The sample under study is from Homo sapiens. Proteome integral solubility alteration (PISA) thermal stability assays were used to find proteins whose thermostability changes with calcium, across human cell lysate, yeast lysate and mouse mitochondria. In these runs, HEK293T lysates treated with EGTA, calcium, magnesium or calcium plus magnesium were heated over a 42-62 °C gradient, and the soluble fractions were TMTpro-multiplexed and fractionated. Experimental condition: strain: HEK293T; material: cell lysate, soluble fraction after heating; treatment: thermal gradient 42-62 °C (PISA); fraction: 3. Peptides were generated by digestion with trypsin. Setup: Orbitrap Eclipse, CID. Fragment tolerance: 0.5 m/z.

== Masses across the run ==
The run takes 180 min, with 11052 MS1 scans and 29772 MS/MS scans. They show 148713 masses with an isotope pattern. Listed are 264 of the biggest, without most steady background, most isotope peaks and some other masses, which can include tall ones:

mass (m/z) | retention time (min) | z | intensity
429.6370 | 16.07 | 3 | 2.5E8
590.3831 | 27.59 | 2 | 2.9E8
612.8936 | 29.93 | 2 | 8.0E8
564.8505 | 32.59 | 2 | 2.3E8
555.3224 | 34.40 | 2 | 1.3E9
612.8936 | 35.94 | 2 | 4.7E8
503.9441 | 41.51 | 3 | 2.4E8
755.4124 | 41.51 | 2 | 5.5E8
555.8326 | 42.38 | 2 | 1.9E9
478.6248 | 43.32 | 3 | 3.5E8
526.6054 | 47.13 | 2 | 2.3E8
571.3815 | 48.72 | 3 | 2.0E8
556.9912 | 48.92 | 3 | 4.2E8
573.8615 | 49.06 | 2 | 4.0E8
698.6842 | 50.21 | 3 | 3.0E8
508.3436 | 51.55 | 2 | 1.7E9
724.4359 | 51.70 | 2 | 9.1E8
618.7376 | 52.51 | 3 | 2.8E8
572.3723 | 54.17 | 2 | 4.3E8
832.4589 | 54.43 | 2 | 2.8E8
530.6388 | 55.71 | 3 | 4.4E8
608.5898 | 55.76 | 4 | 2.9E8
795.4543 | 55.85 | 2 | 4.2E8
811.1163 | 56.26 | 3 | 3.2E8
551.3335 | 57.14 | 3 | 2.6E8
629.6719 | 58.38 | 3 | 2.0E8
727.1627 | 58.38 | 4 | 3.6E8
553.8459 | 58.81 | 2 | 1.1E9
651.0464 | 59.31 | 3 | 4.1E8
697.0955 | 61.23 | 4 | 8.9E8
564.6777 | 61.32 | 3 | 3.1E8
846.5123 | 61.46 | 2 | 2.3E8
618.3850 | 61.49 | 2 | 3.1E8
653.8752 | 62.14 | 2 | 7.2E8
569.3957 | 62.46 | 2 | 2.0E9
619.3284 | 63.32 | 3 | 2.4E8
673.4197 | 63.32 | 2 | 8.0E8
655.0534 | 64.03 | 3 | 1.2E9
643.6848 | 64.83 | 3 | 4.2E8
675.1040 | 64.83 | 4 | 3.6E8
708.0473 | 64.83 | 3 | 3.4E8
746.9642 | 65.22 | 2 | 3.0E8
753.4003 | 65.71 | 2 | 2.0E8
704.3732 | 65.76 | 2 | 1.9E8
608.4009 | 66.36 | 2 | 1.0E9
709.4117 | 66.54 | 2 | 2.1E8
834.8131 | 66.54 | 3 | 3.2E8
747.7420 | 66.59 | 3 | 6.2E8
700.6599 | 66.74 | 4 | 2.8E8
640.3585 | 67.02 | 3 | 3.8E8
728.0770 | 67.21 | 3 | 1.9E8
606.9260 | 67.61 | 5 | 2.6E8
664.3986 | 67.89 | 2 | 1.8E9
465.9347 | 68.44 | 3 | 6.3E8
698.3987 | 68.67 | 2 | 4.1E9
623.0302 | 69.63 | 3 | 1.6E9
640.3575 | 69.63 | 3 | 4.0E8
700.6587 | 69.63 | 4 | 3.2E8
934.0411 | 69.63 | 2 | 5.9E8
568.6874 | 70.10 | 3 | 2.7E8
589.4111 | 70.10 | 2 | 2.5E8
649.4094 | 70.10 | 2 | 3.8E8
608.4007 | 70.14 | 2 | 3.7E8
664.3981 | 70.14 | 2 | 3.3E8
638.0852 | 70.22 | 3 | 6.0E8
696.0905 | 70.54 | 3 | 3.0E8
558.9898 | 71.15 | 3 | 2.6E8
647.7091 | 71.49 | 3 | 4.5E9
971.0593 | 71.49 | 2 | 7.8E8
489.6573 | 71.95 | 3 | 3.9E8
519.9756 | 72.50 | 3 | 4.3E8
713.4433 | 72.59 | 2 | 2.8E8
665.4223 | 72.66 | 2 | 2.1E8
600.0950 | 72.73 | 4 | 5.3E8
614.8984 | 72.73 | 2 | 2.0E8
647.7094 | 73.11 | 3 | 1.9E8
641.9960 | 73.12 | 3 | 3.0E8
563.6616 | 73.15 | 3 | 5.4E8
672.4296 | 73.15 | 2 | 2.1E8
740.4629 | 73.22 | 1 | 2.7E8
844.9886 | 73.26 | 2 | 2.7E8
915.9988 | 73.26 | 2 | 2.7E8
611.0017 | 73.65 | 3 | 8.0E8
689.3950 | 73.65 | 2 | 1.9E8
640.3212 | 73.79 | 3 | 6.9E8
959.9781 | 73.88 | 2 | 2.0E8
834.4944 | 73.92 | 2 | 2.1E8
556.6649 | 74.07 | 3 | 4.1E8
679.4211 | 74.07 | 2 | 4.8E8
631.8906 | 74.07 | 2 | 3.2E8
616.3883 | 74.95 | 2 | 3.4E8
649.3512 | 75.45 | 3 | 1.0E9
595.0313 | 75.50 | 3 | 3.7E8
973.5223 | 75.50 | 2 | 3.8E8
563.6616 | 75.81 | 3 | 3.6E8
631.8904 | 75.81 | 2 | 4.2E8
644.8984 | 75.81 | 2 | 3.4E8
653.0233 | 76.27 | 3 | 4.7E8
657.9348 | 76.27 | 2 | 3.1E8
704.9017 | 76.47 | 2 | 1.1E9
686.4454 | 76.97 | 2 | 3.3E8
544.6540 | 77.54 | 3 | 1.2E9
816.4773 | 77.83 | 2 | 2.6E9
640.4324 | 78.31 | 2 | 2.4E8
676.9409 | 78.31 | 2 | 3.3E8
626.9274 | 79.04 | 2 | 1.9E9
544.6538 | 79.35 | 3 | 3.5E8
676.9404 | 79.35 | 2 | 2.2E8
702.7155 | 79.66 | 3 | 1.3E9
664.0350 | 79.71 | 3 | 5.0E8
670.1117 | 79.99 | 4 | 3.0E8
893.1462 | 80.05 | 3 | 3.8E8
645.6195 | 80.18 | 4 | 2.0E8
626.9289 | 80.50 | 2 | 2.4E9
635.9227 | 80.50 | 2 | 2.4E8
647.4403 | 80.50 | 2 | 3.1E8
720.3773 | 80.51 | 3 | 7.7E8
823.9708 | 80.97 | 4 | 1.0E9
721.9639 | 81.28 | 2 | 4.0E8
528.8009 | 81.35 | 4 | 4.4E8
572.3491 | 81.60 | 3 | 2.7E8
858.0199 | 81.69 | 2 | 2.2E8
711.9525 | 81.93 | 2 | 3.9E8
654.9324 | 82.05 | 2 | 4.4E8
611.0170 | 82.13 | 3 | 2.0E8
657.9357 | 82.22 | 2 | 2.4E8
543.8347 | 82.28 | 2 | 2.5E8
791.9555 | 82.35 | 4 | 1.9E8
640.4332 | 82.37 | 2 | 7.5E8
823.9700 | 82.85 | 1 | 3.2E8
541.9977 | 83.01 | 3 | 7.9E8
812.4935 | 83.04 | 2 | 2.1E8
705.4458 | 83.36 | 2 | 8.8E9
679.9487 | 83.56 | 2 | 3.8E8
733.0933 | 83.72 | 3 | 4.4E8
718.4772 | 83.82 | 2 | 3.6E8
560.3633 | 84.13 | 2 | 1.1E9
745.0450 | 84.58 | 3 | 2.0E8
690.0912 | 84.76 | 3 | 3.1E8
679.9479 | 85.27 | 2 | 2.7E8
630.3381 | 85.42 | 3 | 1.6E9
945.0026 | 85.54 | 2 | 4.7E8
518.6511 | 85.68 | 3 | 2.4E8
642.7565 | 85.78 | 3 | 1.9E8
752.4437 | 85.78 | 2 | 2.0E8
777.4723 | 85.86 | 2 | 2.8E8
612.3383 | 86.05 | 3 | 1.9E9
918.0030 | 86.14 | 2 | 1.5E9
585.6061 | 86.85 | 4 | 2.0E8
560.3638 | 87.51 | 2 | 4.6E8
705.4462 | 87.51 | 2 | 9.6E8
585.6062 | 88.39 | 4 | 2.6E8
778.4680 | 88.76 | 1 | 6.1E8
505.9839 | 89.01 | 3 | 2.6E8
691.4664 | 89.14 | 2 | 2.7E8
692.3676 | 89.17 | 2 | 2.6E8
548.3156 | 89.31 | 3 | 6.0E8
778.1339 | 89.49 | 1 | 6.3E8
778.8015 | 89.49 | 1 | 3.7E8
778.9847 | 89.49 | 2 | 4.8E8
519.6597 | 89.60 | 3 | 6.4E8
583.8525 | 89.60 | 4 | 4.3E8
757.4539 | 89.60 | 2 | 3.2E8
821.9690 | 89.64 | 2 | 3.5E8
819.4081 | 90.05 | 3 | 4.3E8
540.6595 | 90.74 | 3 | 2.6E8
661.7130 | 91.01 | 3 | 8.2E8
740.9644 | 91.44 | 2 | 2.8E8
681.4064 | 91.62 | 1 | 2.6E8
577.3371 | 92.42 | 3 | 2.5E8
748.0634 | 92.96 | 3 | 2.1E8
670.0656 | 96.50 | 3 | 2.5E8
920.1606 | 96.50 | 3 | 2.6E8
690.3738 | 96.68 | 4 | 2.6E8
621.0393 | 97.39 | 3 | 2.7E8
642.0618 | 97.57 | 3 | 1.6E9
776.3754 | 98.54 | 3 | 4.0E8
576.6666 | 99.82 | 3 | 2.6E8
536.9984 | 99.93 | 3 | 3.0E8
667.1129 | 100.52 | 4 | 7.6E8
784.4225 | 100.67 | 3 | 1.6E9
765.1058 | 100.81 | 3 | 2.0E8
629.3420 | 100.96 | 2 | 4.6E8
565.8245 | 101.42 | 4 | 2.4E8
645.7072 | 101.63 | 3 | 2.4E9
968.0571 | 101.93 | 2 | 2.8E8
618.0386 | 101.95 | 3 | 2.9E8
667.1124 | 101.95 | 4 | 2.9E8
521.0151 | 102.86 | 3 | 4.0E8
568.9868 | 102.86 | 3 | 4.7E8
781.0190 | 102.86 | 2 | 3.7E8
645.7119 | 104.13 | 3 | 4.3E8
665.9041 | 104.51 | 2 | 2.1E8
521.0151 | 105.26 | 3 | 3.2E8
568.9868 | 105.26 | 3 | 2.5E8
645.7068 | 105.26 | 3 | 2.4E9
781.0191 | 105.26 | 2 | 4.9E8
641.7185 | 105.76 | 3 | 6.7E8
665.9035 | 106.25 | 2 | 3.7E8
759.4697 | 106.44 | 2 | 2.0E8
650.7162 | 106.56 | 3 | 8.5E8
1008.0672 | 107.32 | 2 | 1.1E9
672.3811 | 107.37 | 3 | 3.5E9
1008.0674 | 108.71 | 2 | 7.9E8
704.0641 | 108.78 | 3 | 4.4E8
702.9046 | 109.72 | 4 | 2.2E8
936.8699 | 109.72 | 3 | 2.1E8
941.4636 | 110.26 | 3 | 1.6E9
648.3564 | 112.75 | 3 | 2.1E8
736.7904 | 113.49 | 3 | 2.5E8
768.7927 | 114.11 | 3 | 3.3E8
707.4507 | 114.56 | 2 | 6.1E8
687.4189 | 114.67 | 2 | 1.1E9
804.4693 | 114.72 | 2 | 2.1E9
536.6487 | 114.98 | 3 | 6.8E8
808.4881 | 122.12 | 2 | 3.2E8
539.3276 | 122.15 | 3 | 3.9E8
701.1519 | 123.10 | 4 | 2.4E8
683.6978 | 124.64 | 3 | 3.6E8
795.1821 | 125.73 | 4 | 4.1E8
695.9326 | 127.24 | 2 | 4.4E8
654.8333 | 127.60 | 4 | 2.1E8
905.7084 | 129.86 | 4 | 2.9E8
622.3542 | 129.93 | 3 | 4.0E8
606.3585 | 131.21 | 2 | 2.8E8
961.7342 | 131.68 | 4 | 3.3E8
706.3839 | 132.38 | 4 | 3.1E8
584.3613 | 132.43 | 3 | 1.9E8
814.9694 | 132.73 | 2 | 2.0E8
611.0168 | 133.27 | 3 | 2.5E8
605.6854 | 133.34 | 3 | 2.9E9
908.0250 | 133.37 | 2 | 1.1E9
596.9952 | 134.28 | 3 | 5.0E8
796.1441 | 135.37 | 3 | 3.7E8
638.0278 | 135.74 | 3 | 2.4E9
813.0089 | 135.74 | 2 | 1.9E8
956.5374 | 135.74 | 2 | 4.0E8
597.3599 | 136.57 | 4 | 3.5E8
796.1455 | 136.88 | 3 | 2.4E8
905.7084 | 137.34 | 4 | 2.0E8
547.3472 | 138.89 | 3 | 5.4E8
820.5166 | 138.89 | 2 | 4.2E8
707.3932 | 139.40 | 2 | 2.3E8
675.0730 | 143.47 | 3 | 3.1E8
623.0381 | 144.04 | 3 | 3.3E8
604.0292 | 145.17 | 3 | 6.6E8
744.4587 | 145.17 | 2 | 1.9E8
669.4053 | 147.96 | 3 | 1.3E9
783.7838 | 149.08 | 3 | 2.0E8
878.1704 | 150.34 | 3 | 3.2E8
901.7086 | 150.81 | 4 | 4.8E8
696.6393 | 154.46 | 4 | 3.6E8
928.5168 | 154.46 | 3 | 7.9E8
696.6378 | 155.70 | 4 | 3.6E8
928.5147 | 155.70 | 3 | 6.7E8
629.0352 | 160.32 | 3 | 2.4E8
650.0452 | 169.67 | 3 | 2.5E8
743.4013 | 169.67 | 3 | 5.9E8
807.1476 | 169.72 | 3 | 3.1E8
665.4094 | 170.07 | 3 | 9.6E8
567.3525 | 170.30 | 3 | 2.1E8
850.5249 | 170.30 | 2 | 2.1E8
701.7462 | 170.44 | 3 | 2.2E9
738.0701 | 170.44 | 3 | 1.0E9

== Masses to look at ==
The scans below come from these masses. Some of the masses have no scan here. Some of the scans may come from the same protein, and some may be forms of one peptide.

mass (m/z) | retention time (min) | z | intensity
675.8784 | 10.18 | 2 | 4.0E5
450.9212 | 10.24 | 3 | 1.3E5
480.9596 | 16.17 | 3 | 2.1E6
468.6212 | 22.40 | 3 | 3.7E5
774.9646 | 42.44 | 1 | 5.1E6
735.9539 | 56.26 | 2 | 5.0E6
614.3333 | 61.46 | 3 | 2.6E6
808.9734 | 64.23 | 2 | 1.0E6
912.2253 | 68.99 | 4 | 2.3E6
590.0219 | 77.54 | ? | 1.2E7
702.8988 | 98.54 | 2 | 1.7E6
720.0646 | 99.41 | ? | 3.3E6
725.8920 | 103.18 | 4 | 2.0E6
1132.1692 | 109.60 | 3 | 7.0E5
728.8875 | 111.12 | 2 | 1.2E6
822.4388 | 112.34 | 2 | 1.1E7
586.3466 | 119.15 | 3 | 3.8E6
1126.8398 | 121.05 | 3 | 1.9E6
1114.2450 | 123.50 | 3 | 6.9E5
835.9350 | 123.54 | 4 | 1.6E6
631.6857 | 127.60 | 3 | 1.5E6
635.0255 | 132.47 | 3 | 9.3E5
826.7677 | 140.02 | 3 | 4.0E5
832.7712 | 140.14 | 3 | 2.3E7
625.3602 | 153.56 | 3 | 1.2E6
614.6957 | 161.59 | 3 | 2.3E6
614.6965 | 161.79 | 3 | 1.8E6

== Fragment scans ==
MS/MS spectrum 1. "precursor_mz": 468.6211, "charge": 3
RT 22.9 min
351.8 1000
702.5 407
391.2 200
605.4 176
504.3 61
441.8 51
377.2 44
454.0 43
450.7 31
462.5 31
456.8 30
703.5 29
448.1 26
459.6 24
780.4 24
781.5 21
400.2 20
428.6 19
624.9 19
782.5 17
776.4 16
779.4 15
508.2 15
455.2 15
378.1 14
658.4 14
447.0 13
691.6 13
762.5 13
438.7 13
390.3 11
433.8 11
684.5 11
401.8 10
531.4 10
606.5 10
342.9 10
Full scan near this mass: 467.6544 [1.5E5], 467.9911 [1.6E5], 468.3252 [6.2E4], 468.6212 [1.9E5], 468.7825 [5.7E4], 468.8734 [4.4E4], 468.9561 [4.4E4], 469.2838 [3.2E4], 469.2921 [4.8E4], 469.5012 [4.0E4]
Interpretation: [+304.2071]-GAAPTPPGK[+304.2071], probability 0.98
Protein: Treacle protein (TCOF1, Q13428)
Peak identities: 351.8 is y4 2+ or b5 2+ | 391.2 is b6-H2O 2+ | 441.8 is y6-H2O 2+ | 450.7 is y6 2+ | 504.3 is b3 | 605.4 is y3 | 606.5 is y3 iso1 | 702.5 is y4 | 703.5 is y4 iso1

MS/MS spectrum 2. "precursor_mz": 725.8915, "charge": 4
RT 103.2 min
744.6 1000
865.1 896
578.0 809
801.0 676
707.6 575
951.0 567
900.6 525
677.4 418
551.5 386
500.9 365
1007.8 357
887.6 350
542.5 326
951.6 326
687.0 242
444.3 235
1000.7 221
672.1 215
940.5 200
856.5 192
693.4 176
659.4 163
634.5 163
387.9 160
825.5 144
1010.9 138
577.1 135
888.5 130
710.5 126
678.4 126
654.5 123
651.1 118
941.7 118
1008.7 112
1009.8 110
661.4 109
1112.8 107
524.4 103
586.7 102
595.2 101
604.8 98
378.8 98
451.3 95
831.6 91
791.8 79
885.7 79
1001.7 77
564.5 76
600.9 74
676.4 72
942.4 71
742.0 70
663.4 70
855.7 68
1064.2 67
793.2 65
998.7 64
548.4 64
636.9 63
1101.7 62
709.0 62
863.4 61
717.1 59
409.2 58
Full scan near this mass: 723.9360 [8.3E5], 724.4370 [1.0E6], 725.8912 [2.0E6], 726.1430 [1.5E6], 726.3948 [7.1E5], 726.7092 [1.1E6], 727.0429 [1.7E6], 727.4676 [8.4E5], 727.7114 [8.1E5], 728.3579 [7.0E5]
Interpretation: [+304.2071]-AISTPIITAQLDK[+304.2071]DDDADYAR, probability 0.99
Protein: DNA-directed RNA polymerase III subunit RPC1 (POLR3A, O14802)
Peak identities: 409.2 is y3 | 524.4 is y4 | 548.4 is a3 | 551.5 is b8 2+ | 634.5 is y14 3+ | 651.1 is b10 2+ | 659.4 is b4-H2O | 672.1 is y15 3+ | 677.4 is b4 | 678.4 is b4 iso1 | 687.0 is y9 2+ | 707.6 is b11 2+ | 710.5 is y6 | 744.6 is y10 2+ | 801.0 is y11 2+ | 825.5 is y7 | 865.1 is y12 2+ | 887.6 is b6 | 888.5 is b6 iso1 | 900.6 is y13 2+ | 940.5 is y8 | 951.0 is y14 2+ | 998.7 is y15-H2O 2+ | 1000.7 is b7 | 1001.7 is b7 iso1 | 1007.8 is y15 2+ | 1064.2 is y16 2+ | 1101.7 is b8 | 1112.8 is y17 2+

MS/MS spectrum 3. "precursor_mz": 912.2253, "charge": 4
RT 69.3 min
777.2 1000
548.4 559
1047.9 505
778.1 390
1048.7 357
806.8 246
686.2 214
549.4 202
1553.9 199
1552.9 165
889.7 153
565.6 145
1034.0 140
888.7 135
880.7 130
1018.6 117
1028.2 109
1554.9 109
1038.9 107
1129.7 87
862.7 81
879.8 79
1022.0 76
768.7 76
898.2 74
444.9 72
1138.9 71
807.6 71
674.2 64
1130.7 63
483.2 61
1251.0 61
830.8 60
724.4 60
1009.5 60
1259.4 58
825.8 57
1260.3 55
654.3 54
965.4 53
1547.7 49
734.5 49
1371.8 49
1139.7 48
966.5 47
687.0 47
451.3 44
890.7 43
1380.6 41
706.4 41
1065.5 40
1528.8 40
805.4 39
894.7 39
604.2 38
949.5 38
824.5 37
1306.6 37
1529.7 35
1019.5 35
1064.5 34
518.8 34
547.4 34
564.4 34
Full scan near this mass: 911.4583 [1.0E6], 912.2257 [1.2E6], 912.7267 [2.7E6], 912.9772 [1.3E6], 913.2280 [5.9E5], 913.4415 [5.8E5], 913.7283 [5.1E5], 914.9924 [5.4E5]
Interpretation: [+304.2071]-TNLTSQSSTTNLPGSPGSPGSPGSPGSPGSVPK[+304.2071], probability 0.90
Protein: Serine/threonine-protein phosphatase 4 regulatory subunit 3A (PPP4R3A, Q6IN85)
Peak identities: 444.9 is y6 2+ | 451.3 is y1 | 548.4 is y2 | 549.4 is y2 iso1 | 565.6 is y9 2+ | 686.2 is y12 2+ | 777.2 is b12 2+ | 806.8 is y15 2+ | 888.7 is y6 | 949.5 is b6 | 1038.9 is y21-H2O 2+ or y21-NH3 2+ | 1047.9 is y21 2+ | 1129.7 is y9 | 1130.7 is y9 iso1 | 1259.4 is b24 2+ | 1552.9 is b12 | 1553.9 is b12 iso1

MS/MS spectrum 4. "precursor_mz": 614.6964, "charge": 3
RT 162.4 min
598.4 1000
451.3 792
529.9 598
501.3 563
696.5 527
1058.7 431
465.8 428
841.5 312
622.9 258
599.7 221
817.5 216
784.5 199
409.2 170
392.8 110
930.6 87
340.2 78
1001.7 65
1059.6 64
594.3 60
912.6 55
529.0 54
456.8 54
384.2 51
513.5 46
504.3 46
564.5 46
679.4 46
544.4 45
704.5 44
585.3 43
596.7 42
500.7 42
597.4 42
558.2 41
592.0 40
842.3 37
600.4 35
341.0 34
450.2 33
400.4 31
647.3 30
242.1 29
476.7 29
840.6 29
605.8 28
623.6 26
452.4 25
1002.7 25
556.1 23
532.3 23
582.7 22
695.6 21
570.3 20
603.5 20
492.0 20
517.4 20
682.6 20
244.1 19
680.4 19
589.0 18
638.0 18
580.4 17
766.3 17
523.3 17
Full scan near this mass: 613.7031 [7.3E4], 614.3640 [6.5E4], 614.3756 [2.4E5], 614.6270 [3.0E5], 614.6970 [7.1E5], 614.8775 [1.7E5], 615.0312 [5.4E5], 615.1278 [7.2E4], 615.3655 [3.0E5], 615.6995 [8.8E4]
Interpretation: [+304.2071]-DQVGILAGWFK[+304.2071], probability 0.99
Protein: Protein Smaug homolog 2 (SAMD4B, Q5PRF9)
Peak identities: 392.8 is y3 2+ | 409.2 is b5 2+ | 451.3 is y1 | 452.4 is y1 iso1 | 465.8 is b6 2+ | 501.3 is b7 2+ | 513.5 is y6 2+ | 529.9 is b8 2+ | 598.4 is y2 | 622.9 is b9 2+ | 647.3 is b3 | 696.5 is b10 2+ | 704.5 is b4 | 784.5 is y3 | 817.5 is b5 | 841.5 is y4 | 842.3 is y4 iso1 | 930.6 is b6 | 1001.7 is b7 | 1002.7 is b7 iso1 | 1058.7 is b8 | 1059.6 is b8 iso1

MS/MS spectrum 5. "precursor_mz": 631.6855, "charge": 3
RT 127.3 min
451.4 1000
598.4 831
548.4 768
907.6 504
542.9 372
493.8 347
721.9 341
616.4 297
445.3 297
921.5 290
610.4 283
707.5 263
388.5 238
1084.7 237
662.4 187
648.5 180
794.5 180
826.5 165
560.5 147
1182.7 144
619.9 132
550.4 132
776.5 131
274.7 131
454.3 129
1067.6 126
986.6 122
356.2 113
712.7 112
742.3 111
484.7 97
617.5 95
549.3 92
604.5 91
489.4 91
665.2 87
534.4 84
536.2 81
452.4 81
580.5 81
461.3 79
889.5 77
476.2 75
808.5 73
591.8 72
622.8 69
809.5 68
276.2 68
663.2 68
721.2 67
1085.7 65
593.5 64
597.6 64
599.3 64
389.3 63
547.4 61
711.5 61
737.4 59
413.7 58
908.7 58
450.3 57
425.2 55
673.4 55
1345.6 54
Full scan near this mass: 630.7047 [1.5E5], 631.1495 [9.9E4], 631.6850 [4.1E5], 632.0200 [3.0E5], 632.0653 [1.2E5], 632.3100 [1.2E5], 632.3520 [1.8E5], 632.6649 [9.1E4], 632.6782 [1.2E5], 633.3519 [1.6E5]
Interpretation: [+304.2071]-AIAFSIC[+57.0215]DLM[+15.9949]K[+304.2071], probability 0.99
Protein: DNA helicase B (HELB, Q8NG08)
Peak identities: 356.2 is y3 2+ | 445.3 is b6-H2O 2+ | 451.4 is y1 | 452.4 is y1 iso1 | 454.3 is b6 2+ | 461.3 is a2 | 489.4 is b2 | 493.8 is y5 2+ | 534.4 is b7 2+ | 550.4 is y6 2+ | 560.5 is b3 | 580.5 is y2-H2O | 591.8 is b8 2+ | 598.4 is y2 | 599.3 is y2 iso1 | 648.5 is b9 2+ | 707.5 is b4 | 711.5 is y3 | 721.9 is b10 2+ | 776.5 is b5-H2O | 794.5 is b5 | 808.5 is y4-H2O | 826.5 is y4 | 889.5 is b6-H2O | 907.6 is b6 | 908.7 is b6 iso1 | 986.6 is y5 | 1067.6 is b7 | 1182.7 is b8

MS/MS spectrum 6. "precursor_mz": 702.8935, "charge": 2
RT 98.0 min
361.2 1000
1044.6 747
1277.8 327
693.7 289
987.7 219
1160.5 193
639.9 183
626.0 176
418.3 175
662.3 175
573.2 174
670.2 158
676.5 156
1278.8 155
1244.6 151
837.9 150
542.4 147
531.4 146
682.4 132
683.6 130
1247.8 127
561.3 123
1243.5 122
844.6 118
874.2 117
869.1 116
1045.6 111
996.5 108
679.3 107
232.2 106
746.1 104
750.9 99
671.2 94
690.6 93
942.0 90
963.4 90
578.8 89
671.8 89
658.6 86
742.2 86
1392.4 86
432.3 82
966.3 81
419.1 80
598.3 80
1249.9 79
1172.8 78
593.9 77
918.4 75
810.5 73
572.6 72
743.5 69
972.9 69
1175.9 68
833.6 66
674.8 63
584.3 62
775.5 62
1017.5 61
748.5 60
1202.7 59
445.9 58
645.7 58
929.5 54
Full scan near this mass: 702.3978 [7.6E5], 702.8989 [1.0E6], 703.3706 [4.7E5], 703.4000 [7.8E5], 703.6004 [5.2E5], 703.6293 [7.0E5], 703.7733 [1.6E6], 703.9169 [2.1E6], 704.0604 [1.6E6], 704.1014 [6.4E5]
Interpretation: [+304.2071]-ILPDSVDWR, probability 0.98
Protein: Cathepsin S (CTSS, P25774)
Peak identities: 361.2 is y2 | 418.3 is b1 | 531.4 is b2 | 662.3 is y5 | 693.7 is precursor-H2O 2+ | 743.5 is b4 | 929.5 is b6 | 1044.6 is b7 | 1045.6 is b7 iso1 | 1202.7 is a8

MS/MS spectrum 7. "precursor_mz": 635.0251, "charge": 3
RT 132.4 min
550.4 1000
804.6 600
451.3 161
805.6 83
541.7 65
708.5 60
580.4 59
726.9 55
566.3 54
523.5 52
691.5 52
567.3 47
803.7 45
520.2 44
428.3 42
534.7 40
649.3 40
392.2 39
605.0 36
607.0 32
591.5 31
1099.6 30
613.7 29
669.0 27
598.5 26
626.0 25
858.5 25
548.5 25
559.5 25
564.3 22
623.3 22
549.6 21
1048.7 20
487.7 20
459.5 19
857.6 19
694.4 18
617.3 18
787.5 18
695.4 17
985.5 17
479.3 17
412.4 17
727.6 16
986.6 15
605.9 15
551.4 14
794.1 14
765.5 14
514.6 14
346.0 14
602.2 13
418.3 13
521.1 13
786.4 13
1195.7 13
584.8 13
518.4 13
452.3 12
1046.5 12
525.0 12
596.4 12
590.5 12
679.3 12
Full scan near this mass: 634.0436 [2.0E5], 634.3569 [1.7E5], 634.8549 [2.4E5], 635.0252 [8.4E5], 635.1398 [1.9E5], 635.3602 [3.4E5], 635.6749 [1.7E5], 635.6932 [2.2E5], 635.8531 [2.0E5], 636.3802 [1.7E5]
Interpretation: [+304.2071]-ISWIPFM[+15.9949]QEK[+304.2071], probability 0.99
Protein: Protein O-GlcNAcase (OGA, O60502)
Peak identities: 428.3 is y4 2+ | 451.3 is y1 or b5 2+ | 550.4 is y6 2+ | 580.4 is y2 | 607.0 is y7 2+ | 708.5 is y3 | 726.9 is b9 2+ | 804.6 is b4 | 805.6 is b4 iso1 | 1099.6 is y6

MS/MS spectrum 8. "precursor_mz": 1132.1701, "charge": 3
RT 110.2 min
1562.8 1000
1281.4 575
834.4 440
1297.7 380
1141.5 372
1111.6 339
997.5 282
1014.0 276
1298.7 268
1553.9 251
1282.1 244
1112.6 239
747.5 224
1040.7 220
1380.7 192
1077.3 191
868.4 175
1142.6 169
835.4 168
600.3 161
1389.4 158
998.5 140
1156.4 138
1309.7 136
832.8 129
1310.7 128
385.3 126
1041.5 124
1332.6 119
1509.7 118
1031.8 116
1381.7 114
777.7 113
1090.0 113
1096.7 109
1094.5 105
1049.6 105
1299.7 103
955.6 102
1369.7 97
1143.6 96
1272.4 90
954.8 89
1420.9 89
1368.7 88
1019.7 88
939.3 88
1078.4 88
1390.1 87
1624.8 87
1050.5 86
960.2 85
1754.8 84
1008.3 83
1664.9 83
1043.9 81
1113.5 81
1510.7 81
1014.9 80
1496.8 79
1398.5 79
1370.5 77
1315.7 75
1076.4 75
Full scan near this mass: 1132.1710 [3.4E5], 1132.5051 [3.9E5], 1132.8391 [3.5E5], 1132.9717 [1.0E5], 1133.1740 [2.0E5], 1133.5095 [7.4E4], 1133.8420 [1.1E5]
Interpretation: [+304.2071]-AM[+15.9949]EDTSGEPAAEDEGDTAWNYSFSQLPR, probability 0.99
Protein: Telomerase Cajal body protein 1 (WRAP53, Q9BUR4)
Peak identities: 385.3 is y3 | 600.3 is y5 | 747.5 is y6 | 834.4 is y7 | 835.4 is y7 iso1 | 868.4 is b5 | 955.6 is b6 | 997.5 is y8 | 998.5 is y8 iso1 | 1008.3 is y17 2+ | 1014.0 is b17 2+ | 1040.7 is b18-H2O 2+ | 1043.9 is y18 2+ | 1049.6 is b18 2+ | 1094.5 is y9-NH3 | 1111.6 is y9 | 1112.6 is y9 iso1 | 1141.5 is b8 | 1281.4 is b21 2+ | 1297.7 is y10 | 1298.7 is y10 iso1 | 1309.7 is b10 | 1310.7 is b10 iso1 | 1315.7 is b22-H2O 2+ | 1368.7 is y11 | 1380.7 is b11 | 1381.7 is b11 iso1 | 1389.4 is b23-H2O 2+ | 1398.5 is b23 2+ | 1496.8 is b25-H2O 2+ | 1509.7 is b12 | 1510.7 is b12 iso1 | 1624.8 is b13

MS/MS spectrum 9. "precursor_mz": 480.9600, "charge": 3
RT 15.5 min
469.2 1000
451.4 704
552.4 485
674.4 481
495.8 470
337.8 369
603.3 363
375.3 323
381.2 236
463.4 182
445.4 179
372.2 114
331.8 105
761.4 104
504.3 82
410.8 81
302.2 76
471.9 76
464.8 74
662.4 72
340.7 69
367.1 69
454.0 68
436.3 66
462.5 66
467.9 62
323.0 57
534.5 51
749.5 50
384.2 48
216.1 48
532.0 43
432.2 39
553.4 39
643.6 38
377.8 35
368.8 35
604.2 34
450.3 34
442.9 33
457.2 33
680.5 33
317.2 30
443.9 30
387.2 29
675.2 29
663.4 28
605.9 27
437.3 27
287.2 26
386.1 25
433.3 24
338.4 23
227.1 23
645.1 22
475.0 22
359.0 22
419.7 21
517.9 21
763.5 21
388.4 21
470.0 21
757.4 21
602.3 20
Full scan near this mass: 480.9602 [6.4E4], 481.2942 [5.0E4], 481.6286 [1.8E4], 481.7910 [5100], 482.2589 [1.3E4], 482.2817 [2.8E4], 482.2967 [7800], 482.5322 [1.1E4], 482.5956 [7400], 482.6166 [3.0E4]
Interpretation: [+304.2071]-AGAVASQTK[+304.2071], probability 0.99
Protein: Treacle protein (TCOF1, Q13428)
Peak identities: 337.8 is b5 2+ | 372.2 is b6-H2O 2+ | 381.2 is b6 2+ | 410.8 is y5-H2O 2+ | 419.7 is y5 2+ | 445.4 is b7 2+ | 451.4 is y1 | 469.2 is y6 2+ | 495.8 is b8 2+ | 504.3 is b3 | 552.4 is y2 | 553.4 is y2 iso1 | 603.3 is b4 | 604.2 is b4 iso1 | 674.4 is b5 | 680.5 is y3 | 761.4 is b6

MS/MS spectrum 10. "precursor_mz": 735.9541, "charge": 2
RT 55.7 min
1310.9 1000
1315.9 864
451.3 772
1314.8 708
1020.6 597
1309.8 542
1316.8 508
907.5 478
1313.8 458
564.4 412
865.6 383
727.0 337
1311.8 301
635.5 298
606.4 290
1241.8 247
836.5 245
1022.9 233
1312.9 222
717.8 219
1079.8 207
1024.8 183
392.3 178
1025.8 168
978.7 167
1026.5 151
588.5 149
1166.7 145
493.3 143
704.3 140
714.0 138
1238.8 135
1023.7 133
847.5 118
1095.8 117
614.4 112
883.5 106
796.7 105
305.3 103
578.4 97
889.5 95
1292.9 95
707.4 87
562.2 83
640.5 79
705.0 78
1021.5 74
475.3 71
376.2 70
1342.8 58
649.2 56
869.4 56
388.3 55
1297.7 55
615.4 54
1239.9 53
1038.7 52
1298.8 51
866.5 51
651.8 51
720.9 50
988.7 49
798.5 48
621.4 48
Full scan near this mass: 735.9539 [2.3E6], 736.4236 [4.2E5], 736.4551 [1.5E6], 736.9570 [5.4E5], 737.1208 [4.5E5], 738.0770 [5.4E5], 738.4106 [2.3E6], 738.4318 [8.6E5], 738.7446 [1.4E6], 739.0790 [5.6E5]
Interpretation: [+304.2071]-STIETALK[+304.2071], probability 0.99
Protein: Translational activator of cytochrome c oxidase 1 (TACO1, Q9BSH4)
Peak identities: 392.3 is b1 | 451.3 is y1 | 475.3 is b2-H2O | 493.3 is b2 | 564.4 is y2 | 578.4 is a3 | 588.5 is b3-H2O | 606.4 is b3 | 635.5 is y3 | 727.0 is precursor-H2O 2+ | 836.5 is b5 | 847.5 is y5-H2O | 865.6 is y5 | 866.5 is y5 iso1 | 889.5 is b6-H2O | 907.5 is b6 | 978.7 is y6 | 1020.6 is b7 | 1021.5 is b7 iso1 | 1079.8 is y7

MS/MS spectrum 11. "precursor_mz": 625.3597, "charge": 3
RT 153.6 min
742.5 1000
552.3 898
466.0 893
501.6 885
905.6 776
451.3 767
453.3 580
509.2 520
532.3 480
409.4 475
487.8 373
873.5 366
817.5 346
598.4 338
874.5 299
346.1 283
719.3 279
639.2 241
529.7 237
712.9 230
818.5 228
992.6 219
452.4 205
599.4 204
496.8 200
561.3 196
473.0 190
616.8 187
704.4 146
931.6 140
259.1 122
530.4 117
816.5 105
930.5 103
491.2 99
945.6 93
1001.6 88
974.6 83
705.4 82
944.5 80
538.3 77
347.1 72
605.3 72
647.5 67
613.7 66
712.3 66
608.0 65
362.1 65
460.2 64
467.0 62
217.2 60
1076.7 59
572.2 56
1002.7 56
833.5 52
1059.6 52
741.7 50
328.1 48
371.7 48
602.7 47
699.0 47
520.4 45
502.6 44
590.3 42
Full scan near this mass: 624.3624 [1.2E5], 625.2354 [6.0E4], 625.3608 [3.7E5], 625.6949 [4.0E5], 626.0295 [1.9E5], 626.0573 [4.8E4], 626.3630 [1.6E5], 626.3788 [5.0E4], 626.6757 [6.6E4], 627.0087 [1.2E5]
Relative to scan 4, the neutral mass is about 31.99 Da heavier. Shared peaks include scan 4's b5, b5 2+, b6, b6 2+, b7, b7 2+, y1 and y2. Shifted by that mass, divided by the ion's charge: scan 4's b9 2+ to 639.2, y3 to 816.5, y4 to 873.5.
Interpretation: [+304.2071]-DQVGILAGW[+31.9898]FK[+304.2071], probability 0.90
Protein: Protein Smaug homolog 2 (SAMD4B, Q5PRF9)
Peak identities: 409.4 is b5 2+ | 451.3 is y1 | 452.4 is y1 iso1 | 466.0 is b6 2+ | 473.0 is y5 2+ | 501.6 is b7 2+ | 529.7 is b8 2+ or y6 2+ | 598.4 is y2 | 639.2 is b9 2+ | 647.5 is b3 | 704.4 is b4 | 705.4 is b4 iso1 | 816.5 is y3 | 817.5 is b5 | 818.5 is b5 iso1 | 873.5 is y4 | 930.5 is b6 | 944.5 is y5 | 1001.6 is b7 | 1002.7 is b7 iso1

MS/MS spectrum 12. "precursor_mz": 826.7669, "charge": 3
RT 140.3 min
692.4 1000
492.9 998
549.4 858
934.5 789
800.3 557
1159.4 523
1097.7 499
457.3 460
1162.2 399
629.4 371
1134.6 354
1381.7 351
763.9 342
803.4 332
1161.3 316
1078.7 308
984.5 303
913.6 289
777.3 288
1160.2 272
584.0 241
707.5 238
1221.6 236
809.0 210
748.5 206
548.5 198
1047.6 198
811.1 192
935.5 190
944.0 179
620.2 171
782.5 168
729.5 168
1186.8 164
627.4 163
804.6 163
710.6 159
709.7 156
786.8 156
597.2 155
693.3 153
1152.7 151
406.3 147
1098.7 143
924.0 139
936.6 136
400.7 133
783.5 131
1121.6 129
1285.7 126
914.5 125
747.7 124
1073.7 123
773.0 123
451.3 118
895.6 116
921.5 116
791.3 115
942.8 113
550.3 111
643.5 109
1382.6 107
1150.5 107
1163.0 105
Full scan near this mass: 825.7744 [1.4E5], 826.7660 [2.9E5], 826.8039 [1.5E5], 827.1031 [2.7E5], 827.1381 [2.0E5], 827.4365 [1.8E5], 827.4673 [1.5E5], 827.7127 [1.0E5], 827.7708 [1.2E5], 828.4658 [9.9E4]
Interpretation: not identified

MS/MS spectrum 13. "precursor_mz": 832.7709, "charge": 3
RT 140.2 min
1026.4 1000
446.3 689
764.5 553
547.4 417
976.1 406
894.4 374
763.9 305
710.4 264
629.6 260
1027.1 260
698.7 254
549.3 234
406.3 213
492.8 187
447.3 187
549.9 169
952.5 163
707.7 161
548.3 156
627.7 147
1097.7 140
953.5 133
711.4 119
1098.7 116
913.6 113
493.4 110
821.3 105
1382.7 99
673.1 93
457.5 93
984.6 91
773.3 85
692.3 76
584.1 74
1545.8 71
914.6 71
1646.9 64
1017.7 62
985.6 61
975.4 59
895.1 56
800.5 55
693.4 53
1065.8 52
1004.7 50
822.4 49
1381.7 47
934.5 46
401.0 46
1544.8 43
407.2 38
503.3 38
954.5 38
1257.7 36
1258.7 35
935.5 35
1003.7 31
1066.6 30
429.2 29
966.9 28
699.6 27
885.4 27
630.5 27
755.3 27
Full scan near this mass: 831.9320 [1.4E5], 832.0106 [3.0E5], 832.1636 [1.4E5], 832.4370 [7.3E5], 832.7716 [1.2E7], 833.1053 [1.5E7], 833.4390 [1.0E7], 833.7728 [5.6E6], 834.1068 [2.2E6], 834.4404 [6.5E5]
Interpretation: [+304.2071]-TPPEAIALC[+57.0215]SSLLEYTPSSR, probability 0.99
Protein: Glycogen synthase kinase-3 alpha (GSK3A, P49840)
Peak identities: 406.3 is b1 | 407.2 is b1 iso1 | 429.2 is y4-NH3 | 446.3 is y4 | 447.3 is y4 iso1 | 457.5 is b6 2+ | 492.8 is b7 2+ | 503.3 is b2 | 547.4 is y5 | 548.3 is y5 iso1 | 549.3 is b8 2+ | 629.6 is b9 2+ | 673.1 is b10 2+ | 692.3 is y6-H2O | 710.4 is y6 | 763.9 is b12-H2O 2+ | 773.3 is b12 2+ | 800.5 is b5 | 821.3 is y7-H2O | 894.4 is b14 2+ | 913.6 is b6 | 914.6 is b6 iso1 | 934.5 is y8-H2O | 952.5 is y8 | 984.6 is b7 | 985.6 is b7 iso1 | 1026.4 is b16 2+ | 1097.7 is b8 | 1098.7 is b8 iso1 | 1257.7 is b9 | 1258.7 is b9 iso1 | 1381.7 is y12-H2O | 1382.7 is y12-NH3 | 1544.8 is b12

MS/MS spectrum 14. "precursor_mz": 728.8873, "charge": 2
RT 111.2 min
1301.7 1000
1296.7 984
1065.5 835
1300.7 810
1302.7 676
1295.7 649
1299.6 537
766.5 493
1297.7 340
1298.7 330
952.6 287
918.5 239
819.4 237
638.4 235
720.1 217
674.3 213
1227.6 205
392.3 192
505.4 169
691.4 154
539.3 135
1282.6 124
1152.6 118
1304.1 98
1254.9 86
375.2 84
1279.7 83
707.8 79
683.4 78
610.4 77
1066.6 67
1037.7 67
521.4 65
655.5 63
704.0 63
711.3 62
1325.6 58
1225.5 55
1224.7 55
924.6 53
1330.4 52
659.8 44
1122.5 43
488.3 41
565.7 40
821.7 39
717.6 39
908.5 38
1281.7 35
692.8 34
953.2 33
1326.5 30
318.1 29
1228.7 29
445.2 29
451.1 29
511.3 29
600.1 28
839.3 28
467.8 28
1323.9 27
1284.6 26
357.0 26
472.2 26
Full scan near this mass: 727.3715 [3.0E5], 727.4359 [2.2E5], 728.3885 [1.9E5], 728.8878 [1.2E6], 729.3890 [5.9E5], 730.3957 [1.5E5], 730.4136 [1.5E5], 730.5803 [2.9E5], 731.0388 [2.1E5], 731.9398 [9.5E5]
Interpretation: [+304.2071]-SFVQWLGC[+57.0215]R, probability 0.99
Protein: Protein O-GlcNAcase (OGA, O60502)
Peak identities: 318.1 is y2-NH3 | 375.2 is y3-NH3 | 392.3 is b1 or y3 | 488.3 is y4-NH3 | 505.4 is y4 | 511.3 is a2 | 521.4 is b2-H2O | 539.3 is b2 | 610.4 is a3 | 638.4 is b3 | 674.3 is y5-NH3 | 691.4 is y5 | 720.1 is precursor-H2O 2+ | 766.5 is b4 | 819.4 is y6 | 918.5 is y7 | 924.6 is a5 | 952.6 is b5 | 1037.7 is a6 | 1065.5 is y8 | 1066.6 is y8 iso1 | 1122.5 is b7 | 1282.6 is b8

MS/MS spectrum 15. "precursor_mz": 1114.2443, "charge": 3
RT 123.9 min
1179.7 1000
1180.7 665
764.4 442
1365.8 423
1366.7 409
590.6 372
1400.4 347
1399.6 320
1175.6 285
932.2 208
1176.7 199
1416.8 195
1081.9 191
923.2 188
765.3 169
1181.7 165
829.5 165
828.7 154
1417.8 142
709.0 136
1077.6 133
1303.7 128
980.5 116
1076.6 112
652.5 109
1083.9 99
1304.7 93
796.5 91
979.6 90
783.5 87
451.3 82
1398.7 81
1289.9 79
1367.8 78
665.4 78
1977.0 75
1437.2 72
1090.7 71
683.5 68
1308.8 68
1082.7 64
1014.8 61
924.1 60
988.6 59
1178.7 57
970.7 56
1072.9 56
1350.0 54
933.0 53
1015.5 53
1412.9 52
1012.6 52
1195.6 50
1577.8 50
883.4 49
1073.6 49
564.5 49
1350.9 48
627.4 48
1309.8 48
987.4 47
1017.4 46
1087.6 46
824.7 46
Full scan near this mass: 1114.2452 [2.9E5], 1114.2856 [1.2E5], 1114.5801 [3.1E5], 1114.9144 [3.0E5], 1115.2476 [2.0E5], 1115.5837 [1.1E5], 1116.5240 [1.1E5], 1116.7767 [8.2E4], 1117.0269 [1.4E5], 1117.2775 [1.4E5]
Interpretation: [+304.2071]-AQMEPGSAVGALC[+57.0215]AQSIGEPGTQMTLK[+304.2071], probability 0.99
Protein: DNA-directed RNA polymerase III subunit RPC1 (POLR3A, O14802)
Peak identities: 451.3 is y1 | 564.5 is y2 | 590.6 is y8 2+ | 652.5 is b11 2+ | 665.4 is y3 | 683.5 is y10 2+ | 709.0 is b12 2+ | 764.4 is b4 | 765.3 is b4 iso1 | 783.5 is y12 2+ | 796.5 is y4 | 824.7 is b14 2+ | 923.2 is b16-H2O 2+ | 932.2 is b16 2+ | 979.6 is b17-H2O 2+ | 987.4 is b7-H2O | 1076.6 is b8 | 1081.9 is b19 2+ | 1083.9 is y18 2+ | 1175.6 is b9 | 1176.7 is b9 iso1 | 1179.7 is y8 | 1180.7 is y8 iso1 | 1303.7 is b11 | 1304.7 is b11 iso1 | 1308.8 is y9 | 1309.8 is y9 iso1 | 1365.8 is y10 | 1366.7 is y10 iso1 | 1398.7 is b12-H2O | 1416.8 is b12 | 1417.8 is b12 iso1

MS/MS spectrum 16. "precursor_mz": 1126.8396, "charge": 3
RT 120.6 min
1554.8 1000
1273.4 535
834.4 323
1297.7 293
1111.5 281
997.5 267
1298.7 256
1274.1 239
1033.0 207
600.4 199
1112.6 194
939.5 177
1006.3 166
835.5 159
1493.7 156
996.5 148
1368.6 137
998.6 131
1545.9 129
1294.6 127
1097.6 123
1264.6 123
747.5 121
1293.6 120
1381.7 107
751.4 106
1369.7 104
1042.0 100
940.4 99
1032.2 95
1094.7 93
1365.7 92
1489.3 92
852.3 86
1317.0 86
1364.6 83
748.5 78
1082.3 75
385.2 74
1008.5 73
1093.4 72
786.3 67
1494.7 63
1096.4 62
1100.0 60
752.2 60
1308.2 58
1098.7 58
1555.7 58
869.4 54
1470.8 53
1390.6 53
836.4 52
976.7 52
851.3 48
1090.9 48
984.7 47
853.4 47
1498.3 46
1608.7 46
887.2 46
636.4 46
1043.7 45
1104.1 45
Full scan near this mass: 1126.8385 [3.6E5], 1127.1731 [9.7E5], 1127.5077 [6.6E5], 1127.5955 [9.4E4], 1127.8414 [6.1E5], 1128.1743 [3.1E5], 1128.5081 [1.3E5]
Against scan 8, this peptide measures about 15.99 Da lighter. Recurring here: that scan's y5, y6, y7, y8, y9, y10, y11 and y18 2+. Shifted by that mass: that scan's b5 to 852.3, b6 to 939.5, b10 to 1293.6, b11 to 1364.6, b12 to 1493.7.
Interpretation: [+304.2071]-AMEDTSGEPAAEDEGDTAWNYSFSQLPR, probability 0.99
Protein: Telomerase Cajal body protein 1 (WRAP53, Q9BUR4)
Peak identities: 385.2 is y3 | 600.4 is y5 | 636.4 is b3 | 747.5 is y6 | 751.4 is b4 | 752.2 is b4 iso1 | 834.4 is y7 | 835.5 is y7 iso1 | 852.3 is b5 | 853.4 is b5 iso1 | 869.4 is b14 2+ | 939.5 is b6 | 940.4 is b6 iso1 | 996.5 is b7 | 997.5 is y8 | 998.6 is y8 iso1 | 1006.3 is b17 2+ | 1043.7 is y18 2+ | 1097.6 is a8 | 1111.5 is y9 | 1112.6 is y9 iso1 | 1273.4 is b21 2+ | 1293.6 is b10 | 1297.7 is y10 | 1298.7 is y10 iso1 | 1317.0 is b22 2+ | 1364.6 is b11 | 1368.6 is y11 | 1369.7 is y11 iso1 | 1493.7 is b12 | 1494.7 is b12 iso1 | 1608.7 is b13

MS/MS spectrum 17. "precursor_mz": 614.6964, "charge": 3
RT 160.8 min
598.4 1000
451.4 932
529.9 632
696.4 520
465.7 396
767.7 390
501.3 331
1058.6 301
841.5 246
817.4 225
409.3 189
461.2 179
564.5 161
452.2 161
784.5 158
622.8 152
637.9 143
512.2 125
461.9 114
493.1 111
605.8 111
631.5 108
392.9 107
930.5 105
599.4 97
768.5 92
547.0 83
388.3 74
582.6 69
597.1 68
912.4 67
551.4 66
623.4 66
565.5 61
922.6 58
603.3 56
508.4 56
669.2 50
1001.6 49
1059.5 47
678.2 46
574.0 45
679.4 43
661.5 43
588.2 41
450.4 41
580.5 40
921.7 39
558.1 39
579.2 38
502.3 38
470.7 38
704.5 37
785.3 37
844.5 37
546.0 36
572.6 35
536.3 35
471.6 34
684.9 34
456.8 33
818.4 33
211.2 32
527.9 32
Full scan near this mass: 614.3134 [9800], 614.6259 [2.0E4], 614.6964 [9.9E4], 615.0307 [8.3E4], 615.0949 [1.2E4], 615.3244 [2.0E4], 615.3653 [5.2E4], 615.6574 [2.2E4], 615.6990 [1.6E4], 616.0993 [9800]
The same precursor as scan 4, but 2 min earlier. Recurring here: that scan's b8 2+, b9 2+, b10 2+, y1, y2, y3, y3 2+ and y4.
Interpretation: [+304.2071]-DQVGILAGWFK[+304.2071], probability 0.99
Protein: Protein Smaug homolog 2 (SAMD4B, Q5PRF9)
Peak identities: 392.9 is y3 2+ | 409.3 is b5 2+ | 451.4 is y1 | 452.2 is y1 iso1 | 465.7 is b6 2+ | 501.3 is b7 2+ | 529.9 is b8 2+ | 598.4 is y2 | 599.4 is y2 iso1 | 622.8 is b9 2+ | 696.4 is b10 2+ | 704.5 is b4 | 784.5 is y3 | 785.3 is y3 iso1 | 817.4 is b5 | 818.4 is b5 iso1 | 841.5 is y4 | 912.4 is y5 | 930.5 is b6 | 1001.6 is b7 | 1058.6 is b8 | 1059.5 is b8 iso1

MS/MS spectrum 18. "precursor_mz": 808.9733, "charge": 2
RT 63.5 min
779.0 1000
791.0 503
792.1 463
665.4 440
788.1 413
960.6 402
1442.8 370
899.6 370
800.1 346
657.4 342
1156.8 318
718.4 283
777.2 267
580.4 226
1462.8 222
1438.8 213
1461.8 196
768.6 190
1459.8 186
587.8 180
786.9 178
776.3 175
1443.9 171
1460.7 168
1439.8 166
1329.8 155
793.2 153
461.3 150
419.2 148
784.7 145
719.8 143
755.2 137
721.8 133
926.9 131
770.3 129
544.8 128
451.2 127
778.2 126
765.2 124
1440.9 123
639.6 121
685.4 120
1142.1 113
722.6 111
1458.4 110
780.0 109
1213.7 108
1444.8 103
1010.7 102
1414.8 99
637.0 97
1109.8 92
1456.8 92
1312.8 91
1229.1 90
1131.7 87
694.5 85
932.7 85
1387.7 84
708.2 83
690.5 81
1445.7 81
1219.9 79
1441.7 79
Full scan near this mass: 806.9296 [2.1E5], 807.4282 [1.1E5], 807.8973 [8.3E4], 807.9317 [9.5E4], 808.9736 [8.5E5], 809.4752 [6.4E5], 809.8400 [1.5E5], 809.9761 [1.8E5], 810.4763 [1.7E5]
Interpretation: [+304.2071]-RQELEQALGIR, probability 0.99
Protein: SWI/SNF-related matrix-associated actin-dependent regulator of chromatin subfamily D member 1 (SMARCD1, Q96GM5)
Peak identities: 461.3 is b1 | 657.4 is y6 | 665.4 is b9 2+ | 690.5 is a3 | 718.4 is b3 | 800.1 is precursor-H2O 2+ | 899.6 is y8 | 960.6 is b5 | 1131.7 is a7 | 1156.8 is y10 | 1312.8 is b9-NH3 | 1329.8 is b9 | 1442.8 is b10 | 1443.9 is b10 iso1

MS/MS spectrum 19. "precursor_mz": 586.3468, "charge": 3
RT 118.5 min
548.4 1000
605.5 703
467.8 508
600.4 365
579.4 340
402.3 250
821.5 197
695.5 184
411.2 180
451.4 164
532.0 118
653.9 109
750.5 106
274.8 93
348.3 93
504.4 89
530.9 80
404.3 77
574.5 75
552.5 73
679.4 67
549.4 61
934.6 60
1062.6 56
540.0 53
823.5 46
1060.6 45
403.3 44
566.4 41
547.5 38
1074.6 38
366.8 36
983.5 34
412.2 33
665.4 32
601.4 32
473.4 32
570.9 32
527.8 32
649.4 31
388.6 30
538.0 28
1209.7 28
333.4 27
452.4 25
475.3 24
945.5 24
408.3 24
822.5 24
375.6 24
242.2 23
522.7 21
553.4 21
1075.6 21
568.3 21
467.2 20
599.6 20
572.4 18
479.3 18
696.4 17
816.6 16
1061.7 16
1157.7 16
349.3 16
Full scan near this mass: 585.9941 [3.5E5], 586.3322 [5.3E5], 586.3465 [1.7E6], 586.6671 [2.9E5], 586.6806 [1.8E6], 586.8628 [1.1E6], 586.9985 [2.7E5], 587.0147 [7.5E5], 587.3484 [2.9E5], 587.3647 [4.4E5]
Interpretation: [+304.2071]-NVMTALQFPK[+304.2071], probability 0.99
Protein: DNA helicase B (HELB, Q8NG08)
Peak identities: 274.8 is y2 2+ | 348.3 is y3 2+ | 402.3 is b5-H2O 2+ | 411.2 is b5 2+ | 451.4 is y1 | 452.4 is y1 iso1 | 467.8 is b6 2+ | 504.4 is y6 2+ | 532.0 is b7 2+ | 548.4 is y2 | 549.4 is y2 iso1 | 605.5 is b8 2+ | 649.4 is b3 | 653.9 is b9 2+ | 695.5 is y3 | 696.4 is y3 iso1 | 750.5 is b4 | 821.5 is b5 | 822.5 is b5 iso1 | 823.5 is y4 | 934.6 is b6 | 1062.6 is b7 | 1209.7 is b8

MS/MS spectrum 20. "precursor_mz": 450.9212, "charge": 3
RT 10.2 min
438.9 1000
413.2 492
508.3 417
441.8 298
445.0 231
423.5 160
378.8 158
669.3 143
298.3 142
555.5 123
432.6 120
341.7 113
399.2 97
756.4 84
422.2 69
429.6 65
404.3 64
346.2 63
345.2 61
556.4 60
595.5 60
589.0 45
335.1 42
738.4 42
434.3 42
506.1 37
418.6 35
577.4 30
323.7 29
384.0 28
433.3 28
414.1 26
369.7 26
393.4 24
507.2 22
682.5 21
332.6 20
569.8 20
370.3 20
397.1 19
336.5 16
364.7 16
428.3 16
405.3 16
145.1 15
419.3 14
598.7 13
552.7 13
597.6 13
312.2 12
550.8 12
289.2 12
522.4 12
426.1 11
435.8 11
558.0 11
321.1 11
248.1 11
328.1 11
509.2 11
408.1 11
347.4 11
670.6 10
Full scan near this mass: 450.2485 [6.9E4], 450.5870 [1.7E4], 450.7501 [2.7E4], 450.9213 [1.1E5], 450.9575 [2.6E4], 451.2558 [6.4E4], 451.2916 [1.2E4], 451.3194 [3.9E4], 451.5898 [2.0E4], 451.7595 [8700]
Interpretation: [+304.2071]-SGGYSSGK[+304.2071], probability 0.95
Protein: Protein disulfide-isomerase A6 (PDIA6, Q15084)
Peak identities: 298.3 is y3 2+ | 335.1 is b4 2+ | 341.7 is y4 2+ | 369.7 is b5-H2O 2+ | 378.8 is b5 2+ | 413.2 is b6-H2O 2+ | 422.2 is b6 2+ | 423.5 is y5 2+ | 433.3 is y1-H2O | 434.3 is y1-NH3 | 441.8 is b7-H2O 2+ | 445.0 is precursor-H2O 3+ | 508.3 is y2 | 509.2 is y2 iso1 | 577.4 is y3-H2O | 595.5 is y3 | 669.3 is b4 | 682.5 is y4 | 738.4 is b5-H2O | 756.4 is b5

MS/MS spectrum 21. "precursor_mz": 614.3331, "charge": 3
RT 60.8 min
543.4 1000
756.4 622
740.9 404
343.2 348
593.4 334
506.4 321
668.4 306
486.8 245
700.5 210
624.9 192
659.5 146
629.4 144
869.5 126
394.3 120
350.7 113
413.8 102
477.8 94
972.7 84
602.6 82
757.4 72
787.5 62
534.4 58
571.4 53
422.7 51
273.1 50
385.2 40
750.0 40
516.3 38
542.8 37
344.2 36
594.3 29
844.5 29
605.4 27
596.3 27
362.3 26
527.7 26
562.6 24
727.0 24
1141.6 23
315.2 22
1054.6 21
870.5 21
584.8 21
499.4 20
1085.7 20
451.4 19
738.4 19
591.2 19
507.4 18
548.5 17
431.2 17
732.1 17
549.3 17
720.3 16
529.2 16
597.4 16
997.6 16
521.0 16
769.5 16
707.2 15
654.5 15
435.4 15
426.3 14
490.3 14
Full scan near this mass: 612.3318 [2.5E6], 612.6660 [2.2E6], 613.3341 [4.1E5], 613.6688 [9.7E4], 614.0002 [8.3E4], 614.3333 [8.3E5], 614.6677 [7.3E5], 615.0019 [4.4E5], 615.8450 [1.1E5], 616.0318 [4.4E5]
Interpretation: [+304.2071]-GPGLASGQLYSYPAR, probability 0.99
Protein: Zinc finger protein ubi-d4 (DPF2, Q92785)
Peak identities: 343.2 is y3 | 350.7 is b5 2+ | 362.3 is b1 | 394.3 is b6 2+ | 413.8 is b7-H2O 2+ | 422.7 is b7 2+ | 477.8 is b8-H2O 2+ | 486.8 is b8 2+ | 499.4 is y8 2+ | 506.4 is y4 | 507.4 is y4 iso1 | 516.3 is b3 | 534.4 is b9-H2O 2+ | 543.4 is b9 2+ | 571.4 is y10 2+ | 593.4 is y5 | 594.3 is y5 iso1 | 624.9 is b10 2+ | 629.4 is b4 | 659.5 is b11-H2O 2+ | 668.4 is b11 2+ | 700.5 is b5 | 740.9 is y14 2+ or b12-H2O 2+ | 750.0 is b12 2+ | 756.4 is y6 | 757.4 is y6 iso1 | 787.5 is b6 | 844.5 is b7 | 869.5 is y7 | 870.5 is y7 iso1 | 972.7 is b8 | 997.6 is y8 | 1054.6 is y9 | 1085.7 is b9 | 1141.6 is y10

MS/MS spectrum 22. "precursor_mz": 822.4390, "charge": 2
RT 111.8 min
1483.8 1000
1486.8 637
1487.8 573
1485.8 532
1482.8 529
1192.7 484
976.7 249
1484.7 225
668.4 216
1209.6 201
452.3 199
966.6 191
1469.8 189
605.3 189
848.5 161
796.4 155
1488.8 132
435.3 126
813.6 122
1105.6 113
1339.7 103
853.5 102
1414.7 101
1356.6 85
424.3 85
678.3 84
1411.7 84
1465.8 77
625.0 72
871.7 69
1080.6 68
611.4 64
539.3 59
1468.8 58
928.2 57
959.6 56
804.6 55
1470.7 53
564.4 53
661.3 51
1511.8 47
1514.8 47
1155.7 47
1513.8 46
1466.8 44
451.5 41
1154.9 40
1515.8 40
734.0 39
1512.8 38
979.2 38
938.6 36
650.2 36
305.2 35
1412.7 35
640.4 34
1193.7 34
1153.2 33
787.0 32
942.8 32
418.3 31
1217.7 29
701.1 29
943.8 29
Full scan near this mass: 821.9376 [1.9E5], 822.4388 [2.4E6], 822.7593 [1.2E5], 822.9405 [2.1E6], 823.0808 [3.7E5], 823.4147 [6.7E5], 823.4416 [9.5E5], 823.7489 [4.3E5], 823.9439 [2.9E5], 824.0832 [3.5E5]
Interpretation: [+304.2071]-FSEQGINEFLR, probability 0.99
Protein: Protein disulfide-isomerase A6 (PDIA6, Q15084)
Peak identities: 418.3 is y3-NH3 | 424.3 is a1 | 435.3 is y3 | 452.3 is b1 | 539.3 is b2 | 564.4 is y4 | 640.4 is a3 | 661.3 is y5-NH3 | 668.4 is b3 | 678.3 is y5 | 796.4 is b4 | 813.6 is precursor-H2O 2+ | 848.5 is y7 | 853.5 is b5 | 938.6 is a6 | 959.6 is y8-NH3 | 966.6 is b6 | 976.7 is y8 | 1080.6 is b7 | 1105.6 is y9 | 1192.7 is y10 | 1193.7 is y10 iso1 | 1209.6 is b8 | 1339.7 is b9-NH3 | 1356.6 is b9 | 1469.8 is b10 | 1470.7 is b10 iso1

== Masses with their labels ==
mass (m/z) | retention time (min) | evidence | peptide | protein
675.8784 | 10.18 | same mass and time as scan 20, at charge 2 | [+304.2071]-SGGYSSGK[+304.2071] | PDIA6
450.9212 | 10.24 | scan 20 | [+304.2071]-SGGYSSGK[+304.2071] | PDIA6
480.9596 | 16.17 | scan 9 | [+304.2071]-AGAVASQTK[+304.2071] | TCOF1
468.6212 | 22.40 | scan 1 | [+304.2071]-GAAPTPPGK[+304.2071] | TCOF1
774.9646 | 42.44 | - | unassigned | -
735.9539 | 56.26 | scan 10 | [+304.2071]-STIETALK[+304.2071] | TACO1
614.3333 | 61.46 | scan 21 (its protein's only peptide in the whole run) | [+304.2071]-GPGLASGQLYSYPAR | DPF2 (rests on one peptide)
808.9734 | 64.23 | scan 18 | [+304.2071]-RQELEQALGIR | SMARCD1
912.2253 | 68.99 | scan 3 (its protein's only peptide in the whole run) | [+304.2071]-TNLTSQSSTTNLPGSPGSPGSPGSPGSPGSVPK[+304.2071] | PPP4R3A (rests on one peptide)
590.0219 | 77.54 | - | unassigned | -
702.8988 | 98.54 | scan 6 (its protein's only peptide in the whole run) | [+304.2071]-ILPDSVDWR | CTSS (rests on one peptide)
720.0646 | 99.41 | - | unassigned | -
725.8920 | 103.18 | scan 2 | [+304.2071]-AISTPIITAQLDK[+304.2071]DDDADYAR | POLR3A
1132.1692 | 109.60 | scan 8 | [+304.2071]-AM[+15.9949]EDTSGEPAAEDEGDTAWNYSFSQLPR | WRAP53
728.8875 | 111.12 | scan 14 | [+304.2071]-SFVQWLGC[+57.0215]R | OGA
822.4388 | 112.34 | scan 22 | [+304.2071]-FSEQGINEFLR | PDIA6
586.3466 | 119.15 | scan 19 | [+304.2071]-NVMTALQFPK[+304.2071] | HELB
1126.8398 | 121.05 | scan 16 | [+304.2071]-AMEDTSGEPAAEDEGDTAWNYSFSQLPR | WRAP53
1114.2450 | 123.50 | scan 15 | [+304.2071]-AQMEPGSAVGALC[+57.0215]AQSIGEPGTQMTLK[+304.2071] | POLR3A
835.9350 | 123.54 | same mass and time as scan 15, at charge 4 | [+304.2071]-AQMEPGSAVGALC[+57.0215]AQSIGEPGTQMTLK[+304.2071] | POLR3A
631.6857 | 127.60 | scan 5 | [+304.2071]-AIAFSIC[+57.0215]DLM[+15.9949]K[+304.2071] | HELB
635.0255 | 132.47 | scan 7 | [+304.2071]-ISWIPFM[+15.9949]QEK[+304.2071] | OGA
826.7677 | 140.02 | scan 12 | unassigned | -
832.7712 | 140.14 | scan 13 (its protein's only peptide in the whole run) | [+304.2071]-TPPEAIALC[+57.0215]SSLLEYTPSSR | GSK3A (rests on one peptide)
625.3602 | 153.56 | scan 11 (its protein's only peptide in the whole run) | [+304.2071]-DQVGILAGW[+31.9898]FK[+304.2071] | SAMD4B (rests on one peptide)
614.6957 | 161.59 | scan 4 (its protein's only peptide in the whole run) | [+304.2071]-DQVGILAGWFK[+304.2071] | SAMD4B (rests on one peptide)
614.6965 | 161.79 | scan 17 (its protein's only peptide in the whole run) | [+304.2071]-DQVGILAGWFK[+304.2071] | SAMD4B (rests on one peptide)

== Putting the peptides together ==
- Scans 1 and 9: 2 peptides of Treacle protein (TCOF1, Q13428). These scans cover residues 323-331 and 910-918 of its 1488 residues.
- Scans 2 and 15: 2 peptides of DNA-directed RNA polymerase III subunit RPC1 (POLR3A, O14802). These scans cover residues 1025-1051 and 1079-1099 of its 1390 residues.
- Scans 5 and 19: 2 peptides of DNA helicase B (HELB, Q8NG08). These scans cover residues 207-216 and 362-372 of its 1087 residues.
- Scans 7 and 14: 2 peptides of Protein O-GlcNAcase (OGA, O60502). These scans cover residues 656-664 and 795-804 of its 916 residues.
- Scans 20 and 22: 2 peptides of Protein disulfide-isomerase A6 (PDIA6, Q15084). These scans cover residues 143-150 and 376-386 of its 440 residues.